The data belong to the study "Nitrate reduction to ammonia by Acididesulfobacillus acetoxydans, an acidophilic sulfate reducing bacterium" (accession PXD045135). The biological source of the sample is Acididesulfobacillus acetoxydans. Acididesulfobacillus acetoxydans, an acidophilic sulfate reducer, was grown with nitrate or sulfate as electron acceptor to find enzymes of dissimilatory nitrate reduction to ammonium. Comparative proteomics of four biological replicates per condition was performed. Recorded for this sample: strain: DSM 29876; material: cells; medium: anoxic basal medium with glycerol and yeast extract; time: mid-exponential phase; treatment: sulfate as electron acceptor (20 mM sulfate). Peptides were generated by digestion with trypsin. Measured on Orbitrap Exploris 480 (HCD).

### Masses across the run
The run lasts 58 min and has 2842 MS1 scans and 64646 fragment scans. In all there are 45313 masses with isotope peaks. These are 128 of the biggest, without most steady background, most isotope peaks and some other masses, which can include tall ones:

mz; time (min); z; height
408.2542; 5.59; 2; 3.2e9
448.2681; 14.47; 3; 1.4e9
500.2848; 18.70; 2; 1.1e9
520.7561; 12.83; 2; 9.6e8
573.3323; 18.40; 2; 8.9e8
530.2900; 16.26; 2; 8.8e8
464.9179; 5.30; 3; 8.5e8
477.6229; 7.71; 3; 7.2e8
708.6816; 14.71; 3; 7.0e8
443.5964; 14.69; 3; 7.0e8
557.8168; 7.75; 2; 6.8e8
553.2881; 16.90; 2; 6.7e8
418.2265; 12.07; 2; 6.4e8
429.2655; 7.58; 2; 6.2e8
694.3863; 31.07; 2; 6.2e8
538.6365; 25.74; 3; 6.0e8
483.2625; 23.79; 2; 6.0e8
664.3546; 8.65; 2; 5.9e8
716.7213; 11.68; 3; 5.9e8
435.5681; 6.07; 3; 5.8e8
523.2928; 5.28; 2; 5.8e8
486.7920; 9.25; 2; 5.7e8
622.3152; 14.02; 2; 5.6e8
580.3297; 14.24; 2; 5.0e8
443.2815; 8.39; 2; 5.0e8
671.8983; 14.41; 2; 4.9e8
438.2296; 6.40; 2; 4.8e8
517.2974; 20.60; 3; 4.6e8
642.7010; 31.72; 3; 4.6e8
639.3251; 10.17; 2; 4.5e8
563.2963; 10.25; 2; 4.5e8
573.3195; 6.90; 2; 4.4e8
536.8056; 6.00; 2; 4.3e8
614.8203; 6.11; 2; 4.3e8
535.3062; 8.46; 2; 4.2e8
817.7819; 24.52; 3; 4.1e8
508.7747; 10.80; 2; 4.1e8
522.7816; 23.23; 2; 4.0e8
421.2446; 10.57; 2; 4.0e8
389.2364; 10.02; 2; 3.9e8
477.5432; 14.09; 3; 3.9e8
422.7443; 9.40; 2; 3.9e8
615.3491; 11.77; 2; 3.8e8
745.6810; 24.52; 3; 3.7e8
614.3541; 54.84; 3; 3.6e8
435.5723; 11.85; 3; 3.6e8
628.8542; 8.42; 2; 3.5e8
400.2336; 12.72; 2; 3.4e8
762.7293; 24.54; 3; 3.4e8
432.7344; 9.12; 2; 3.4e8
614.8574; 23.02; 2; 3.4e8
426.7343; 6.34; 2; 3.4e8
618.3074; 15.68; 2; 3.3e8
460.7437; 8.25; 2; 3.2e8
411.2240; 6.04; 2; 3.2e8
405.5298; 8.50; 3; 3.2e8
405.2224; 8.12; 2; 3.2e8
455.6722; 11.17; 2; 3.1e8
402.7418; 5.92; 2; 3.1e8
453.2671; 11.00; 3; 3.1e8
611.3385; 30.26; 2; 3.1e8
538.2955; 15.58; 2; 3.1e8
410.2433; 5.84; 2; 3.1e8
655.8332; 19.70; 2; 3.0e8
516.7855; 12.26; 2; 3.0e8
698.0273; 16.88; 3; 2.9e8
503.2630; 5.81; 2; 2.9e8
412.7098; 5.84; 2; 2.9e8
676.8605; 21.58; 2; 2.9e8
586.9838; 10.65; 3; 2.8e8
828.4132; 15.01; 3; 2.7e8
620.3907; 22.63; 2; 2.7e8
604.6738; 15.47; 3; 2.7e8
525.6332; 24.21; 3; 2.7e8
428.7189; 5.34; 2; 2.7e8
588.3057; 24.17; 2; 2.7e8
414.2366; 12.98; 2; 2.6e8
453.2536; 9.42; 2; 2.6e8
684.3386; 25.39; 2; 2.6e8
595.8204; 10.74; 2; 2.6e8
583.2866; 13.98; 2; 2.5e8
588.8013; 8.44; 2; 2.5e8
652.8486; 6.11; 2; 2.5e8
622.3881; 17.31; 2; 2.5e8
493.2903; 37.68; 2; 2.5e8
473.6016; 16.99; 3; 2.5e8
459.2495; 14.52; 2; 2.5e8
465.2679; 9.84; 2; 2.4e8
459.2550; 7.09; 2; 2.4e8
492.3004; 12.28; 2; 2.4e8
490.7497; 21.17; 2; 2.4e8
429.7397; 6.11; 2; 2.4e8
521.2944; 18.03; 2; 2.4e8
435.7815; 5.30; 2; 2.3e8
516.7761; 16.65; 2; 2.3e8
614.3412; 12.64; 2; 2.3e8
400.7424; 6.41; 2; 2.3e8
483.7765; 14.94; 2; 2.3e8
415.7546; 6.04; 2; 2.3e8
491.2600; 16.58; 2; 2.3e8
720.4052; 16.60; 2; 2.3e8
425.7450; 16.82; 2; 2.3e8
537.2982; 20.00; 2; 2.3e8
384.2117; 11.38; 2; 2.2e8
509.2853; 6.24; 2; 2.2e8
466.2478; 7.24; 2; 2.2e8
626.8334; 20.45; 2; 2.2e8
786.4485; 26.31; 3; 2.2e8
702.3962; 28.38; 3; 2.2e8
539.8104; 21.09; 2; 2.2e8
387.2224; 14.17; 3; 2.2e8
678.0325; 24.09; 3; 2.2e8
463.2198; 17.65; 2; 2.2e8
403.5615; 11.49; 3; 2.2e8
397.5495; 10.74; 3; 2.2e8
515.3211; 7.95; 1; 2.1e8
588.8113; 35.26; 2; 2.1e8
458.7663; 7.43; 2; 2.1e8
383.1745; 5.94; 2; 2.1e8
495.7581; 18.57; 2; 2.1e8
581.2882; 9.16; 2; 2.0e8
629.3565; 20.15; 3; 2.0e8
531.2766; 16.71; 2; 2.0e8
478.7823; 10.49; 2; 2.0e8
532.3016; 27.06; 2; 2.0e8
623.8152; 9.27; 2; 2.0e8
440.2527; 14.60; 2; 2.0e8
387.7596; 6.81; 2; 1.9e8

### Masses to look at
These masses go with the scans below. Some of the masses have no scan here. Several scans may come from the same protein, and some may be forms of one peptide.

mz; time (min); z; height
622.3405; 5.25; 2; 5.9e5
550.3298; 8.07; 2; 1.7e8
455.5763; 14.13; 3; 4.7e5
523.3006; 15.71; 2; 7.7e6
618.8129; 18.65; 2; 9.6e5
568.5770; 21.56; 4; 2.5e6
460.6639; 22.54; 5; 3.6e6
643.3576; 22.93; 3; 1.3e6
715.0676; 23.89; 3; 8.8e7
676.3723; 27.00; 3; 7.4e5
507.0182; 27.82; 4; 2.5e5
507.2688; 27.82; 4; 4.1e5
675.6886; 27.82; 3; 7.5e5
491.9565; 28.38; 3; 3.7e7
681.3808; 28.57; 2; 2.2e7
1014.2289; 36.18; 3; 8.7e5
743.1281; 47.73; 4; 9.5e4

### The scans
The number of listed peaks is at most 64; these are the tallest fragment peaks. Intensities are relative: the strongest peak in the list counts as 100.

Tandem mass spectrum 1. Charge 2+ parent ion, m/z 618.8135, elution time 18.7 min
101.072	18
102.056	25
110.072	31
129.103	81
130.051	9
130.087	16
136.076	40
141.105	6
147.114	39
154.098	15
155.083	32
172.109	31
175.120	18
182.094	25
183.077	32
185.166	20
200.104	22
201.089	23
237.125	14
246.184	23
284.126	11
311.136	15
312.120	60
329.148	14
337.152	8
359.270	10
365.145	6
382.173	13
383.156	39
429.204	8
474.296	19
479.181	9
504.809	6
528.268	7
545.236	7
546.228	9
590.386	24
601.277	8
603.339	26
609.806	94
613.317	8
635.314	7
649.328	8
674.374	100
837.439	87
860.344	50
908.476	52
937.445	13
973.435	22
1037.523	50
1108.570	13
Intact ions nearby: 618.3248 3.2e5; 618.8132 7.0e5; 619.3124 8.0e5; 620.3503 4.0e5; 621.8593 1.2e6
Annotation:
147.11: y1 +K
246.18: y2 +V
359.27: y3 +I
474.30: y4 +D
603.34: y5 +E
674.37: y6 +A
837.44: y7 +Y
908.48: y8 +A
1037.52: y9 +E
1108.57: y10 +A
200.10: b2 +QA
329.15: b3 +E
129.10: y1-H2O
130.09: y1-NH3
182.09: b2-H2O
183.08: b2-NH3
311.14: b3-H2O
312.12: b3-NH3
382.17: b4-H2O
383.16: b4-NH3
545.24: b5-H2O
546.23: b5-NH3
860.34: b8-H2O
973.44: b9-H2O
101.07: a1
172.11: a2
609.81: prec-H2O++
201.09: int. AE
429.20: int. AEDI
479.18: int. YAED
102.06: immonium E
136.08: immonium Y
Shortlist: {"QAEAYAEDIVK": "very strong, 99%"}
Source protein: Archaeal/vacuolar-type H+-ATPase subunit H (DEACI_0853, A0A8S0W506)

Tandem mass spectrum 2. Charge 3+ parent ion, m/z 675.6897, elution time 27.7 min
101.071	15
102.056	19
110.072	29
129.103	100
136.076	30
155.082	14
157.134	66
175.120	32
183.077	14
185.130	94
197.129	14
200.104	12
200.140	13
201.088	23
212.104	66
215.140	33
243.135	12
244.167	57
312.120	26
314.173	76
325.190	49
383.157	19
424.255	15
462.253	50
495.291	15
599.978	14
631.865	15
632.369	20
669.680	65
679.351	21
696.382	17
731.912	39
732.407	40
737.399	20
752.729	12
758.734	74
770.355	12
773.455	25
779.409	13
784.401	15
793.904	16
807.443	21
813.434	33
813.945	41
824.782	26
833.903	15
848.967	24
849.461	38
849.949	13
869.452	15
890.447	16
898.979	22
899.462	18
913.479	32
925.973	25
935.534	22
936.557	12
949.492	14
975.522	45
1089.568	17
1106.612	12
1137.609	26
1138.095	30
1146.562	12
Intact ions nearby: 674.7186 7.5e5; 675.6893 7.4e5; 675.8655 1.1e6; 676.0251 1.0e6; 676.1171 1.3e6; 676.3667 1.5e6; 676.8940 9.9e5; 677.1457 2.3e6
Annotation:
175.12: y1 +R
679.35: y6
807.44: y7 +K
935.53: y8 +K
631.87: y11++ +DIV
696.38: y12++ +E
731.91: y13++ +A
813.43: y14++ +Y
848.97: y15++ +A
913.48: y16++ +E
200.10: b2 +QA
890.45: b16++
925.97: b17++ +A
183.08: b2-NH3
312.12: b3-NH3
383.16: b4-NH3
101.07: a1
669.68: prec-H2O+++
102.06: immonium E
136.08: immonium Y
632.37: y11++ iso1
732.41: y13++ iso1
849.46: y15++ iso1
Shortlist: {"QAEAYAEDIVKKAQAYAR": "very strong, 99%"}
Source protein: Archaeal/vacuolar-type H+-ATPase subunit H (DEACI_0853, A0A8S0W506)

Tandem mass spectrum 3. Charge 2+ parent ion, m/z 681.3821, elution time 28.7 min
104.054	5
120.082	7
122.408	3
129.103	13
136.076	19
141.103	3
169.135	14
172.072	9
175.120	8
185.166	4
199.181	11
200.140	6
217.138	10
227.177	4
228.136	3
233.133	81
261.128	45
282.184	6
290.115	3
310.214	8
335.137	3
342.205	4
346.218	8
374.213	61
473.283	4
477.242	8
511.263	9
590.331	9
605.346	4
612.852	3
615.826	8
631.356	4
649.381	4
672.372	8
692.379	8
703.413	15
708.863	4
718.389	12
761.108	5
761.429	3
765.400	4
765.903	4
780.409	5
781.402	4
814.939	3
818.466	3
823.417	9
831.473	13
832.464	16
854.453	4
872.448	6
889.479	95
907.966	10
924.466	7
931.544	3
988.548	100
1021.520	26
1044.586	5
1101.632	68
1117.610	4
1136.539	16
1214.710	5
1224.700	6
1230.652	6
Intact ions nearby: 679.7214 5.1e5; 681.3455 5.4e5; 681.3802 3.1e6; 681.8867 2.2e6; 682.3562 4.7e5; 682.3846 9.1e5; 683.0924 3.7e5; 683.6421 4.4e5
Annotation:
175.12: y1 +R
477.24: y4 +NST
590.33: y5 +I
703.41: y6 +L
832.46: y7 +E
889.48: y8 +G
988.55: y9 +V
1101.63: y10 +I
1214.71: y11 +I
261.13: b2 +M(+15.99)I
374.21: b3 +I
473.28: b4 +V
872.45: y8-NH3
310.21: b3-CH4SO
233.13: a2
346.22: a3
649.38: prec-CH4SO++
672.37: prec-H2O++
199.18: int. II-CO
200.14: int. IN-CO
227.18: int. II
228.14: int. IN
104.05: immonium M
Shortlist: {"M(+15.99)IIVGELINSTR": "moderate, 80%", "M(+15.99)LIVGELINTSR": "very weak, 20%"}
Source protein: Pterin binding enzyme (DEACI_0769, A0A8S0Y358), if the peptide is right
Looks chimeric with: GNYFSELGENVISAKQER/3 at m/z 681.01, with b2 172.07, b3 335.14, y5 631.36, y6 718.39, y7 831.47, y9 1044.59, y11 1230.65

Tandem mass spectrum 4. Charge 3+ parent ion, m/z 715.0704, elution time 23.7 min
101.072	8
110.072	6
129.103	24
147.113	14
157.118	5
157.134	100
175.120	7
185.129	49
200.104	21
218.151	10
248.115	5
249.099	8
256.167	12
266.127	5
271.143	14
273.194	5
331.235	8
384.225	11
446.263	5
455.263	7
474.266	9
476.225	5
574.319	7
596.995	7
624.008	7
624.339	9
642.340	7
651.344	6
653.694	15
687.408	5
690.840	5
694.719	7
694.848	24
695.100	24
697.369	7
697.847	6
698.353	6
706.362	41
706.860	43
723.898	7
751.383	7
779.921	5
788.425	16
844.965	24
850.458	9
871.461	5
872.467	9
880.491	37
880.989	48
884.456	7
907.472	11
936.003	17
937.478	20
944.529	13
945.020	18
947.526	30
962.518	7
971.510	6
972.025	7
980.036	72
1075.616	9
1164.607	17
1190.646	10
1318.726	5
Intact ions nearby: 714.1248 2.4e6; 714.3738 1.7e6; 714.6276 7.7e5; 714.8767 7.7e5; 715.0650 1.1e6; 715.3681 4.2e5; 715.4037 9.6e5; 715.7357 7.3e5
Annotation:
147.11: y1 +K
218.15: y2 +A
331.24: y3 +L
446.26: y4 +D
574.32: y5 +Q
687.41: y6 +L
947.53: y8 +PY
474.27: y8++
1075.62: y9 +K
1190.65: y10 +D
1318.73: y11 +K
723.90: y12++ +Q
788.43: y13++ +E
844.97: y14++ +I
880.49: y15++ +A
980.04: y17++ +AQ
653.69: y17+++
185.13: b2 +AI
256.17: b3 +A
384.23: b4 +Q
455.26: b5 +A
129.10: y1-H2O
779.92: y13-NH3++
936.00: y16-NH3++
971.51: y17-NH3++
157.13: a2
200.10: int. AQ
271.14: int. AQA
101.07: immonium Q
880.99: y15++ iso1
Shortlist: {"AIAQAIEQKDKPYLQDLAK": "very strong, 99%"}
Source protein: Pterin binding enzyme (DEACI_0769, A0A8S0Y358)

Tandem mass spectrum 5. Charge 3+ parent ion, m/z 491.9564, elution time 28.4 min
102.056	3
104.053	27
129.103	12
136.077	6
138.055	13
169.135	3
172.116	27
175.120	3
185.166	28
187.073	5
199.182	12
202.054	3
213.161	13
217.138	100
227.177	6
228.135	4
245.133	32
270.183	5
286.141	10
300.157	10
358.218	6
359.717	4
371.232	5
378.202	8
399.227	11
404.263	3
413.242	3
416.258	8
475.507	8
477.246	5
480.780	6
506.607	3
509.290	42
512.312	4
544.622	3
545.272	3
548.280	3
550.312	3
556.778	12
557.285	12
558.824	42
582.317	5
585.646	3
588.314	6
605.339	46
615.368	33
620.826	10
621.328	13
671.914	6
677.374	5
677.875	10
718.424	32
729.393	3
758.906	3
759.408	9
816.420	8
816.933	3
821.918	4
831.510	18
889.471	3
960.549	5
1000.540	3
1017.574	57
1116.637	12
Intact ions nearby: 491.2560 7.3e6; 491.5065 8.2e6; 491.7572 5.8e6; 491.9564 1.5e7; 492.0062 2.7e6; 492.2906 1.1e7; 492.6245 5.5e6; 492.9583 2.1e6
Annotation:
404.26: y3 +TRK
605.34: y5 +NS
718.42: y6 +I
359.72: y6++
831.51: y7 +L
416.26: y7++
960.55: y8 +E
480.78: y8++
1017.57: y9 +G
509.29: y9++
1116.64: y10 +V
558.82: y10++
615.37: y11++ +I
671.91: y12++ +I
245.13: b2 +MI
358.22: b3 +I
129.10: y1-H2O
588.31: y5-NH3
1000.54: y9-NH3
550.31: y10-NH3++
217.14: a2
185.17: int. IV-CO
187.07: int. GE
199.18: int. II-CO
213.16: int. IV
227.18: int. II
228.14: int. IN
270.18: int. IVG
286.14: int. VGE
300.16: int. GEL
399.23: int. IVGE
413.24: int. GELI
102.06: immonium E
104.05: immonium M
Shortlist: {"MIIVGELINSTRK": "strong, 95%"}
Source protein: Pterin binding enzyme (DEACI_0769, A0A8S0Y358)

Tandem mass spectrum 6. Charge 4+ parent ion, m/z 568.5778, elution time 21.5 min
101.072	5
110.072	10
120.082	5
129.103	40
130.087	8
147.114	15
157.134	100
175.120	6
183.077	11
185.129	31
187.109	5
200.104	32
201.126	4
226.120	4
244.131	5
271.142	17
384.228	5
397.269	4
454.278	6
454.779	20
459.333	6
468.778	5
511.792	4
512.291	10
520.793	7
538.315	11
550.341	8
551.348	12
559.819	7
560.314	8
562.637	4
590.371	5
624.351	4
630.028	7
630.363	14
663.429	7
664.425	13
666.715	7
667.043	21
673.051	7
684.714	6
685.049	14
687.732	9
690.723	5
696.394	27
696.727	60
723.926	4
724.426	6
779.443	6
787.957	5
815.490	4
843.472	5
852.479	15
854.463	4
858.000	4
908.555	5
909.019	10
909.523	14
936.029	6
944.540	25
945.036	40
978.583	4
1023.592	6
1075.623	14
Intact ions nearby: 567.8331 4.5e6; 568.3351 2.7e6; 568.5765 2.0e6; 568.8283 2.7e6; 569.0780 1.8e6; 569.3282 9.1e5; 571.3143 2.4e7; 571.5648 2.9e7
Annotation: none made
Shortlist: no reliable match

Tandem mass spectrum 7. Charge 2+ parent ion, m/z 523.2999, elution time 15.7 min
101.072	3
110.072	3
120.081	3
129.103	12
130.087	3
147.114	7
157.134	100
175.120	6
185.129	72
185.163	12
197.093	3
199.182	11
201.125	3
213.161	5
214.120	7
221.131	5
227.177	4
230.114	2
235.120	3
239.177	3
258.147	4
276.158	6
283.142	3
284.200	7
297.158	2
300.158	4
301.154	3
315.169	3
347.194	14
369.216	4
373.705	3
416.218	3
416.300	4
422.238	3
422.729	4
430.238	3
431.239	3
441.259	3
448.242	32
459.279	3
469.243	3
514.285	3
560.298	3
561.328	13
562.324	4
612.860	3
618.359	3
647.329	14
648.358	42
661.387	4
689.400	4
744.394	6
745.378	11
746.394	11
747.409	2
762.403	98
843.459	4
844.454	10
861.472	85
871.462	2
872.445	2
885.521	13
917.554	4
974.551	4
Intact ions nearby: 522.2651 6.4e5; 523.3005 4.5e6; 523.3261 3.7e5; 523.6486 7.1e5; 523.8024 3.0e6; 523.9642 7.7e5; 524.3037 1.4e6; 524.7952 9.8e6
Annotation:
147.11: y1 +K
276.16: y2 +E
347.19: y3 +A
448.24: y4 +T
561.33: y5 +I
648.36: y6 +S
762.40: y7 +N
861.47: y8 +V
431.24: y8++
974.55: y9 +L
185.13: b2 +AL
284.20: b3 +V
129.10: y1-H2O
130.09: y1-NH3
258.15: y2-H2O
744.39: y7-H2O
745.38: y7-NH3
843.46: y8-H2O
844.45: y8-NH3
422.24: y8-H2O++
422.73: y8-NH3++
157.13: a2
201.13: int. SI
213.16: int. LV
214.12: int. VN
283.14: int. VNS-H2O
297.16: int. NSI-H2O
301.15: int. VNS
315.17: int. NSI
416.22: int. NSIT
Shortlist: {"ALVNSITAEK": "very strong, 99%"}
Source protein: Pterin binding enzyme (DEACI_0769, A0A8S0Y358)
Looks chimeric with: ADIVSHFTR/2 at m/z 523.28, with y1 175.12, b3 300.16, y4 560.30, y5 647.33, y6 746.39

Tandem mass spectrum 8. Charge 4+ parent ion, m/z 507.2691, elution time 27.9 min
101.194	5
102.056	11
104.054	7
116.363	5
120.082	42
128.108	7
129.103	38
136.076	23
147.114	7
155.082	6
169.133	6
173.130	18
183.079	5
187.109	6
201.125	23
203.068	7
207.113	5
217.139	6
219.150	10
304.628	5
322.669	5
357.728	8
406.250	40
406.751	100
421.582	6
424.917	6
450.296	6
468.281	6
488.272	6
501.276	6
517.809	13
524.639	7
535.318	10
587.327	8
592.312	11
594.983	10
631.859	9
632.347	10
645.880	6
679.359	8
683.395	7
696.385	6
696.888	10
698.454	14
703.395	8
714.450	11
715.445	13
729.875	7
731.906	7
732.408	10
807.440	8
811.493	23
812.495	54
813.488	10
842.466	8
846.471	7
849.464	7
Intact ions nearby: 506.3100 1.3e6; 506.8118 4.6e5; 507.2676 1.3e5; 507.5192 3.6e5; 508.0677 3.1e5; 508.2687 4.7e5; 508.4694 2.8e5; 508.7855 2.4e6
Annotation:
679.36: y6
807.44: y7 +K
468.28: y8++ +K
517.81: y9++ +V
631.86: y11++ +DI
421.58: y11+++
696.39: y12++ +E
731.91: y13++ +A
488.27: y13+++
183.08: b2-NH3
102.06: immonium E
136.08: immonium Y
696.89: y12++ iso1
732.41: y13++ iso1
Shortlist: {"QAEAYAEDIVKKAQAYAR at M+1": "moderate, 75%", "anything else": "very weak, 25%"}
Source protein: Archaeal/vacuolar-type H+-ATPase subunit H (DEACI_0853, A0A8S0W506), if the peptide is right

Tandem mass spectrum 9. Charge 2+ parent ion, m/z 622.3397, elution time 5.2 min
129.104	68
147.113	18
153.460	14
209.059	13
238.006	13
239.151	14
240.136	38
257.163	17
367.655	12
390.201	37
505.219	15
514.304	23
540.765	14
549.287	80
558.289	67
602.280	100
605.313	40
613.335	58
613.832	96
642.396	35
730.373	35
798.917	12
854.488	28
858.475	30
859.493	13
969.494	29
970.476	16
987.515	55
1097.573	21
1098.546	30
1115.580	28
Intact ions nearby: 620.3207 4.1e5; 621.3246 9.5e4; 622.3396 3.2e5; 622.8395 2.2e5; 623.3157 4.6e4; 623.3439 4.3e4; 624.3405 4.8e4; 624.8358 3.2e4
Annotation:
147.11: y1 +K
390.20: y3 +NE
505.22: y4 +D
602.28: y5 +P
730.37: y6 +K
858.48: y7 +K
987.52: y8 +E
1115.58: y9 +Q
558.29: y9++
257.16: b2 +KQ
514.30: b4 +EK
642.40: b5 +K
854.49: b7 +PD
1097.57: b9 +NE
549.29: b9++
129.10: y1-H2O
969.49: y8-H2O
970.48: y8-NH3
1098.55: y9-NH3
239.15: b2-H2O
240.14: b2-NH3
540.77: b9-NH3++
613.34: prec-H2O++
613.83: prec-NH3++
Shortlist: {"KQEKKPDNEK": "very strong, 99%"}
Source protein: Archaeal/vacuolar-type H+-ATPase subunit H (DEACI_0853, A0A8S0W506)

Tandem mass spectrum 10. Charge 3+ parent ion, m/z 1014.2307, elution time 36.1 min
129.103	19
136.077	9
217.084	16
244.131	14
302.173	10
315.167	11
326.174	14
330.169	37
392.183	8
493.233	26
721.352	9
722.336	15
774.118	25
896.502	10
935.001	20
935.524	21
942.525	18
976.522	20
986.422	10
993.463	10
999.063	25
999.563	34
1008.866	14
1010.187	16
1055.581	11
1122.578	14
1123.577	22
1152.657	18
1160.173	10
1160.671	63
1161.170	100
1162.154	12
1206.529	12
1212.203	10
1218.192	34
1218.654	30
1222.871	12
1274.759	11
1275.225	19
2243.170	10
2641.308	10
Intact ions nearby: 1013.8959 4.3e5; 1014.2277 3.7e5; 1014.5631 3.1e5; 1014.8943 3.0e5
Annotation:
1122.58: y10
935.00: y17++
999.06: y18++ +K
1055.58: y19++ +I
1160.67: y21++ +PL
1218.19: y22++ +D
217.08: b2 +TD
330.17: b3 +I
493.23: b4 +Y
721.35: b6 +LD
302.17: a3
326.17: int. LDP
392.18: int. DIY
136.08: immonium Y
999.56: y18++ iso1
1161.17: y21++ iso1
Shortlist: {"TDIYLDPLIKPLGVN(+0.98)HKFGAEVLETTR": "very weak, 25%", "TDIYLDPLIKPLGVNHKFGAEVLETTR(+0.98)": "very weak, 5%", "anything else": "moderate, 70%"}
Source protein: Pterin binding enzyme (DEACI_0769, A0A8S0Y358), if the peptide is right

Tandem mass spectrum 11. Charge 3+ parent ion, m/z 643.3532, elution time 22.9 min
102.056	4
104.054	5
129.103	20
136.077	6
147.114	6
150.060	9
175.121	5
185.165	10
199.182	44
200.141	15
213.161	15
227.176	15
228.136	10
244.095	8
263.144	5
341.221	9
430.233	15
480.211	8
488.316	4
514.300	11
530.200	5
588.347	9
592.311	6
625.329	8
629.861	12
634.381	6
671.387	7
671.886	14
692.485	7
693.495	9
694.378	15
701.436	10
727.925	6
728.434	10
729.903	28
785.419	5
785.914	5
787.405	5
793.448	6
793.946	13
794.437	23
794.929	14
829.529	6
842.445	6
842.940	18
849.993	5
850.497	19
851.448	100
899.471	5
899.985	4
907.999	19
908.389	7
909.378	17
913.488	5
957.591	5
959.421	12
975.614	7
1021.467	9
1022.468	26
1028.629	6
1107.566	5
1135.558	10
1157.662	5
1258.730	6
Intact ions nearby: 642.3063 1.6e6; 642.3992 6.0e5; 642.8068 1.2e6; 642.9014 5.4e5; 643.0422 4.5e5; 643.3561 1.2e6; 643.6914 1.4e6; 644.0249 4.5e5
Annotation:
147.11: y1 +K
588.35: y5
701.44: y6 +I
829.53: y7 +K
957.59: y8 +Q
1028.63: y9 +A
1157.66: y10 +E
1258.73: y11 +T
629.86: y11++
694.38: y12++ +E
729.90: y13++ +A
851.45: y15++ +NE
908.00: y16++ +I
227.18: b2 +II
341.22: b3 +N
129.10: y1-H2O
785.42: y14-H2O++
785.91: y14-NH3++
842.45: y15-H2O++
842.94: y15-NH3++
899.47: y16-NH3++
199.18: a2
185.17: int. IV-CO
200.14: int. IN-CO
213.16: int. IV
228.14: int. IN
244.10: int. NE
102.06: immonium E
Shortlist: {"IINEAETEAQKIVERGK": "strong, 90%"}
Source protein: Archaeal/vacuolar-type H+-ATPase subunit H (DEACI_0853, A0A8S0W506)

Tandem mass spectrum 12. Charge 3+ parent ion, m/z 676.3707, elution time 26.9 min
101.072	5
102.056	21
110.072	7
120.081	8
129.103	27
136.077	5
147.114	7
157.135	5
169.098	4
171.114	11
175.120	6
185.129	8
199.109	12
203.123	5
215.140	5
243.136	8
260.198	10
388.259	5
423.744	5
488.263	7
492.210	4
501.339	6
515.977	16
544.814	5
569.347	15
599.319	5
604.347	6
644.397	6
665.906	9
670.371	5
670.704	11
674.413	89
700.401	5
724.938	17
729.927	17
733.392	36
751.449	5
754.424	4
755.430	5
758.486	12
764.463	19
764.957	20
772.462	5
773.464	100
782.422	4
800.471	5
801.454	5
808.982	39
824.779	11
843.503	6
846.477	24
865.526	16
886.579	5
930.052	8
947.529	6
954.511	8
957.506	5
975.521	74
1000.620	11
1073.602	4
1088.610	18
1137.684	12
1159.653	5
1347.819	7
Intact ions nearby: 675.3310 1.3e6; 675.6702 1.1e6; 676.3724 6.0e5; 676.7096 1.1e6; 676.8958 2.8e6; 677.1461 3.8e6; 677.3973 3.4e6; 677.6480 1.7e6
Annotation:
175.12: y1 +R
644.40: y5
772.46: y6 +Q
843.50: y7 +A
1073.60: y9 +TE
754.42: b6
954.51: b8 +AE
755.43: y6-NH3
101.07: a1
670.37: prec-H2O+++
670.70: prec-NH3+++
102.06: immonium E
Shortlist: {"QRIINEAETEAQKIVER": "strong, 90%"}
Source protein: Archaeal/vacuolar-type H+-ATPase subunit H (DEACI_0853, A0A8S0W506)
Looks chimeric with: KIFSQELEIAPTPLHNKGTVLQLK/4 at m/z 676.89, with y1 147.11, y2 260.20, y3 388.26, y4 501.34, b5 604.35, b6 733.39, b7 846.48, y8 886.58, b8 975.52, y9 1000.62, b9 1088.61, y10 1137.68, y12 1347.82

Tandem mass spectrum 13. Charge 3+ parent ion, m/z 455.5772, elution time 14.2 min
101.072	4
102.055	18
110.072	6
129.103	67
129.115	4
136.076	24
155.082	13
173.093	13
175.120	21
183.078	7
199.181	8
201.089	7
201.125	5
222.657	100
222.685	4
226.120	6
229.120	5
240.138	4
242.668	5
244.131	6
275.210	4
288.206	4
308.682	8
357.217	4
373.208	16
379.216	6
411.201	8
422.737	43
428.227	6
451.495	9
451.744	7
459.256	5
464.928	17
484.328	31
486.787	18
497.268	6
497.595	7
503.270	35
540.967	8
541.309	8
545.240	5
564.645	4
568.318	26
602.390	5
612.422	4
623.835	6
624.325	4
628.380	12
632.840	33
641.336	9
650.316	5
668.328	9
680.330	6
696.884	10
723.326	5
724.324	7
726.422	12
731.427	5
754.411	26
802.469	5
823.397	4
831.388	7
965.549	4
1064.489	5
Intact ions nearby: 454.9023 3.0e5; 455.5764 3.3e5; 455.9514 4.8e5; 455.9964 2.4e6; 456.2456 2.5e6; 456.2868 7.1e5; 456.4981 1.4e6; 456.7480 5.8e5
Relative to scan 1, this peptide measures about 128.10 Da heavier. Moved by the same mass: that scan's y1 to 275.21 (y2 here), y4 to 602.39 (y5 here), y5 to 731.43 (y6 here), y6 to 802.47 (y7 here), y7 to 965.55 (y8 here).
Annotation:
275.21: y2 +KK
602.39: y5 +DIV
731.43: y6 +E
802.47: y7 +A
965.55: y8 +Y
129.10: y1-H2O
357.22: y6-H2O++
183.08: b2-NH3
545.24: b5-H2O
101.07: a1
102.06: immonium E
136.08: immonium Y
Shortlist: {"QAEAYAEDIVKK": "strong, 90%"}
Source protein: Archaeal/vacuolar-type H+-ATPase subunit H (DEACI_0853, A0A8S0W506)

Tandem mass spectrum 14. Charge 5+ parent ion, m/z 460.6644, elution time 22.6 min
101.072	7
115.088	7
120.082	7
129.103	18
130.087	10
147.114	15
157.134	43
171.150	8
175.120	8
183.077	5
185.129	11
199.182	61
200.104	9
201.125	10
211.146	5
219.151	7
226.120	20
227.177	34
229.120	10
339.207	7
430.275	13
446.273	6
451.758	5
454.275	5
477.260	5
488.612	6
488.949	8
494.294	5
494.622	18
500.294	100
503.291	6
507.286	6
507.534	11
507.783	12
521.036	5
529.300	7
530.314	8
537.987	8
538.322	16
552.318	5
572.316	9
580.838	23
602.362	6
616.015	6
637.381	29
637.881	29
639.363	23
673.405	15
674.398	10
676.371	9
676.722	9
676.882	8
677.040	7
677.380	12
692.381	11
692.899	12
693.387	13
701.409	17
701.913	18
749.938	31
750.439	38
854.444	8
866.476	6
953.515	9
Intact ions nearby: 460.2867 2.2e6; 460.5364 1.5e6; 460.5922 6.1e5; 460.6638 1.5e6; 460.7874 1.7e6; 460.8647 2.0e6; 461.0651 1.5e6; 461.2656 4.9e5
Relative to scan 4, this peptide measures about 156.10 Da heavier. Recurring here: that scan's b2. Moved by the same mass, divided by the ion's charge: that scan's y4 to 602.36 (y5 here), y8++ to 552.32 (y9++ here), y13++ to 866.48 (y14++ here).
Annotation:
175.12: y1 +R
602.36: y5
552.32: y9++
866.48: y14++
639.36: y16+++ +AI
185.13: b2 +AI
157.13: a2
101.07: immonium Q
Shortlist: {"AIAQAIEQKDKPYLQDLAKR": "strong, 90%"}
Source protein: Pterin binding enzyme (DEACI_0769, A0A8S0Y358)

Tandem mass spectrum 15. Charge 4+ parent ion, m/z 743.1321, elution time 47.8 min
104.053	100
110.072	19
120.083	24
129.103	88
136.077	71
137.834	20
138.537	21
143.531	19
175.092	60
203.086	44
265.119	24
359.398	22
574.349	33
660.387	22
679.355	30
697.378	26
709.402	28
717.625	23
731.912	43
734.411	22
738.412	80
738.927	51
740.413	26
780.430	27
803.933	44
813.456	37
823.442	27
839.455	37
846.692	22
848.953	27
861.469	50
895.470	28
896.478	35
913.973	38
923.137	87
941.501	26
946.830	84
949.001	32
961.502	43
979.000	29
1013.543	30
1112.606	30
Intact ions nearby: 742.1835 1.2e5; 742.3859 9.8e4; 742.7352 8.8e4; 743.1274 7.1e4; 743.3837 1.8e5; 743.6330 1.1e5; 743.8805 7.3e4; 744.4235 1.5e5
Against scan 2, this peptide measures about 944.45 Da heavier. Recurring here: scan 2's y6, y13++ and y15++.
Annotation:
679.36: y6
574.35: y10++
731.91: y13++ +AED
813.46: y14++ +Y
848.95: y15++ +A
949.00: y17++ +AE
1112.61: y20++ +AKQ
923.14: y25+++
946.83: y26+++ +A
203.09: b2 +MA
175.09: a2
104.05: immonium M
136.08: immonium Y
Shortlist: {"MAGEDEIAKQAEAYAEDIVKKAQAYAR": "strong, 90%"}
Source protein: Archaeal/vacuolar-type H+-ATPase subunit H (DEACI_0853, A0A8S0W506)

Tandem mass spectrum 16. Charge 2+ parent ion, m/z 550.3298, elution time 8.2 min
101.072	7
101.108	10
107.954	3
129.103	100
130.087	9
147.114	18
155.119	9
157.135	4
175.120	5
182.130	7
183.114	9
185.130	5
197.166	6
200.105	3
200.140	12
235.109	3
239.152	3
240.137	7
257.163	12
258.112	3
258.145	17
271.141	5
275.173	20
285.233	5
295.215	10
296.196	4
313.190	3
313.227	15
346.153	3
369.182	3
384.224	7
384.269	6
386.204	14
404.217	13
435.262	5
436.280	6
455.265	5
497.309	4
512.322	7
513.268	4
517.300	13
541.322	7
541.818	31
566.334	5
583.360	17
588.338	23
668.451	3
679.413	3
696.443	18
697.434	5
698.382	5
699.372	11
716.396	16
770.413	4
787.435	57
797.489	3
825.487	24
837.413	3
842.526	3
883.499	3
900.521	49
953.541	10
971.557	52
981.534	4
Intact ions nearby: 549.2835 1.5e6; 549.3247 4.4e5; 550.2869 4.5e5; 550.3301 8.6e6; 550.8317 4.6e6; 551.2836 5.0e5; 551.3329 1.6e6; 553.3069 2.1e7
Annotation:
147.11: y1 +K
275.17: y2 +Q
404.22: y3 +E
517.30: y4 +I
588.34: y5 +A
716.40: y6 +Q
787.44: y7 +A
900.52: y8 +I
971.56: y9 +A
200.14: b2 +KA
313.23: b3 +I
512.32: b5 +AQ
583.36: b6 +A
696.44: b7 +I
825.49: b8 +E
953.54: b9 +Q
129.10: y1-H2O
130.09: y1-NH3
257.16: y2-H2O
258.15: y2-NH3
386.20: y3-H2O
698.38: y6-H2O
699.37: y6-NH3
770.41: y7-NH3
883.50: y8-NH3
182.13: b2-H2O
183.11: b2-NH3
295.22: b3-H2O
296.20: b3-NH3
566.33: b6-NH3
679.41: b7-NH3
101.11: a1
285.23: a3
668.45: a7
797.49: a8
541.32: prec-H2O++
541.82: prec-NH3++
157.14: int. AI-CO
185.13: int. AI
200.11: int. AQ
258.11: int. EQ
271.14: int. AQA
313.19: int. IAQ
384.22: int. AIAQ
101.07: immonium Q
Shortlist: {"KAIAQAIEQK": "very strong, 99%"}
Source protein: Pterin binding enzyme (DEACI_0769, A0A8S0Y358)

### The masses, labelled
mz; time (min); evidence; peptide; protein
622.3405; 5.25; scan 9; KQEKKPDNEK; Archaeal/vacuolar-type H+-ATPase subunit H (A0A8S0W506)
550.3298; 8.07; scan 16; KAIAQAIEQK; Pterin binding enzyme (A0A8S0Y358)
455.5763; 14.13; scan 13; QAEAYAEDIVKK; Archaeal/vacuolar-type H+-ATPase subunit H (A0A8S0W506)
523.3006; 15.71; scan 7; ALVNSITAEK; Pterin binding enzyme (A0A8S0Y358)
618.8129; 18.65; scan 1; QAEAYAEDIVK; Archaeal/vacuolar-type H+-ATPase subunit H (A0A8S0W506)
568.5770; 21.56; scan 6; unknown; -
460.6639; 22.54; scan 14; AIAQAIEQKDKPYLQDLAKR; Pterin binding enzyme (A0A8S0Y358)
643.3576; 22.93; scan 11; IINEAETEAQKIVERGK; Archaeal/vacuolar-type H+-ATPase subunit H (A0A8S0W506)
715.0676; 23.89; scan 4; AIAQAIEQKDKPYLQDLAK; Pterin binding enzyme (A0A8S0Y358)
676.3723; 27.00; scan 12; QRIINEAETEAQKIVER; Archaeal/vacuolar-type H+-ATPase subunit H (A0A8S0W506)
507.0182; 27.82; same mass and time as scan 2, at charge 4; QAEAYAEDIVKKAQAYAR; Archaeal/vacuolar-type H+-ATPase subunit H (A0A8S0W506)
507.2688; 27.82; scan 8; QAEAYAEDIVKKAQAYAR at M+1 (uncertain); Archaeal/vacuolar-type H+-ATPase subunit H (A0A8S0W506), if the peptide is right
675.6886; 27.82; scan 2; QAEAYAEDIVKKAQAYAR; Archaeal/vacuolar-type H+-ATPase subunit H (A0A8S0W506)
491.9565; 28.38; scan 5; MIIVGELINSTRK; Pterin binding enzyme (A0A8S0Y358)
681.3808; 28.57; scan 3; M(+15.99)IIVGELINSTR (uncertain); Pterin binding enzyme (A0A8S0Y358), if the peptide is right
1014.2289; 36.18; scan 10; TDIYLDPLIKPLGVN(+0.98)HKFGAEVLETTR (only a guess); Pterin binding enzyme (A0A8S0Y358), if the peptide is right
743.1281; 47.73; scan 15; MAGEDEIAKQAEAYAEDIVKKAQAYAR; Archaeal/vacuolar-type H+-ATPase subunit H (A0A8S0W506)

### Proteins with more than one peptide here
- Scans 1, 2, 9, 11, 12, 13 and 15: 7 peptides of Archaeal/vacuolar-type H+-ATPase subunit H (DEACI_0853, A0A8S0W506). These scans cover residues 63-81, 87-113 and 160-169 of its 179 residues. Scan 8 may belong here too.
- Scans 4, 5, 7, 14 and 16: 5 peptides of Pterin binding enzyme (DEACI_0769, A0A8S0Y358). These scans cover residues 1-33 and 92-101 of its 264 residues. Scans 3 and 10 may belong here too.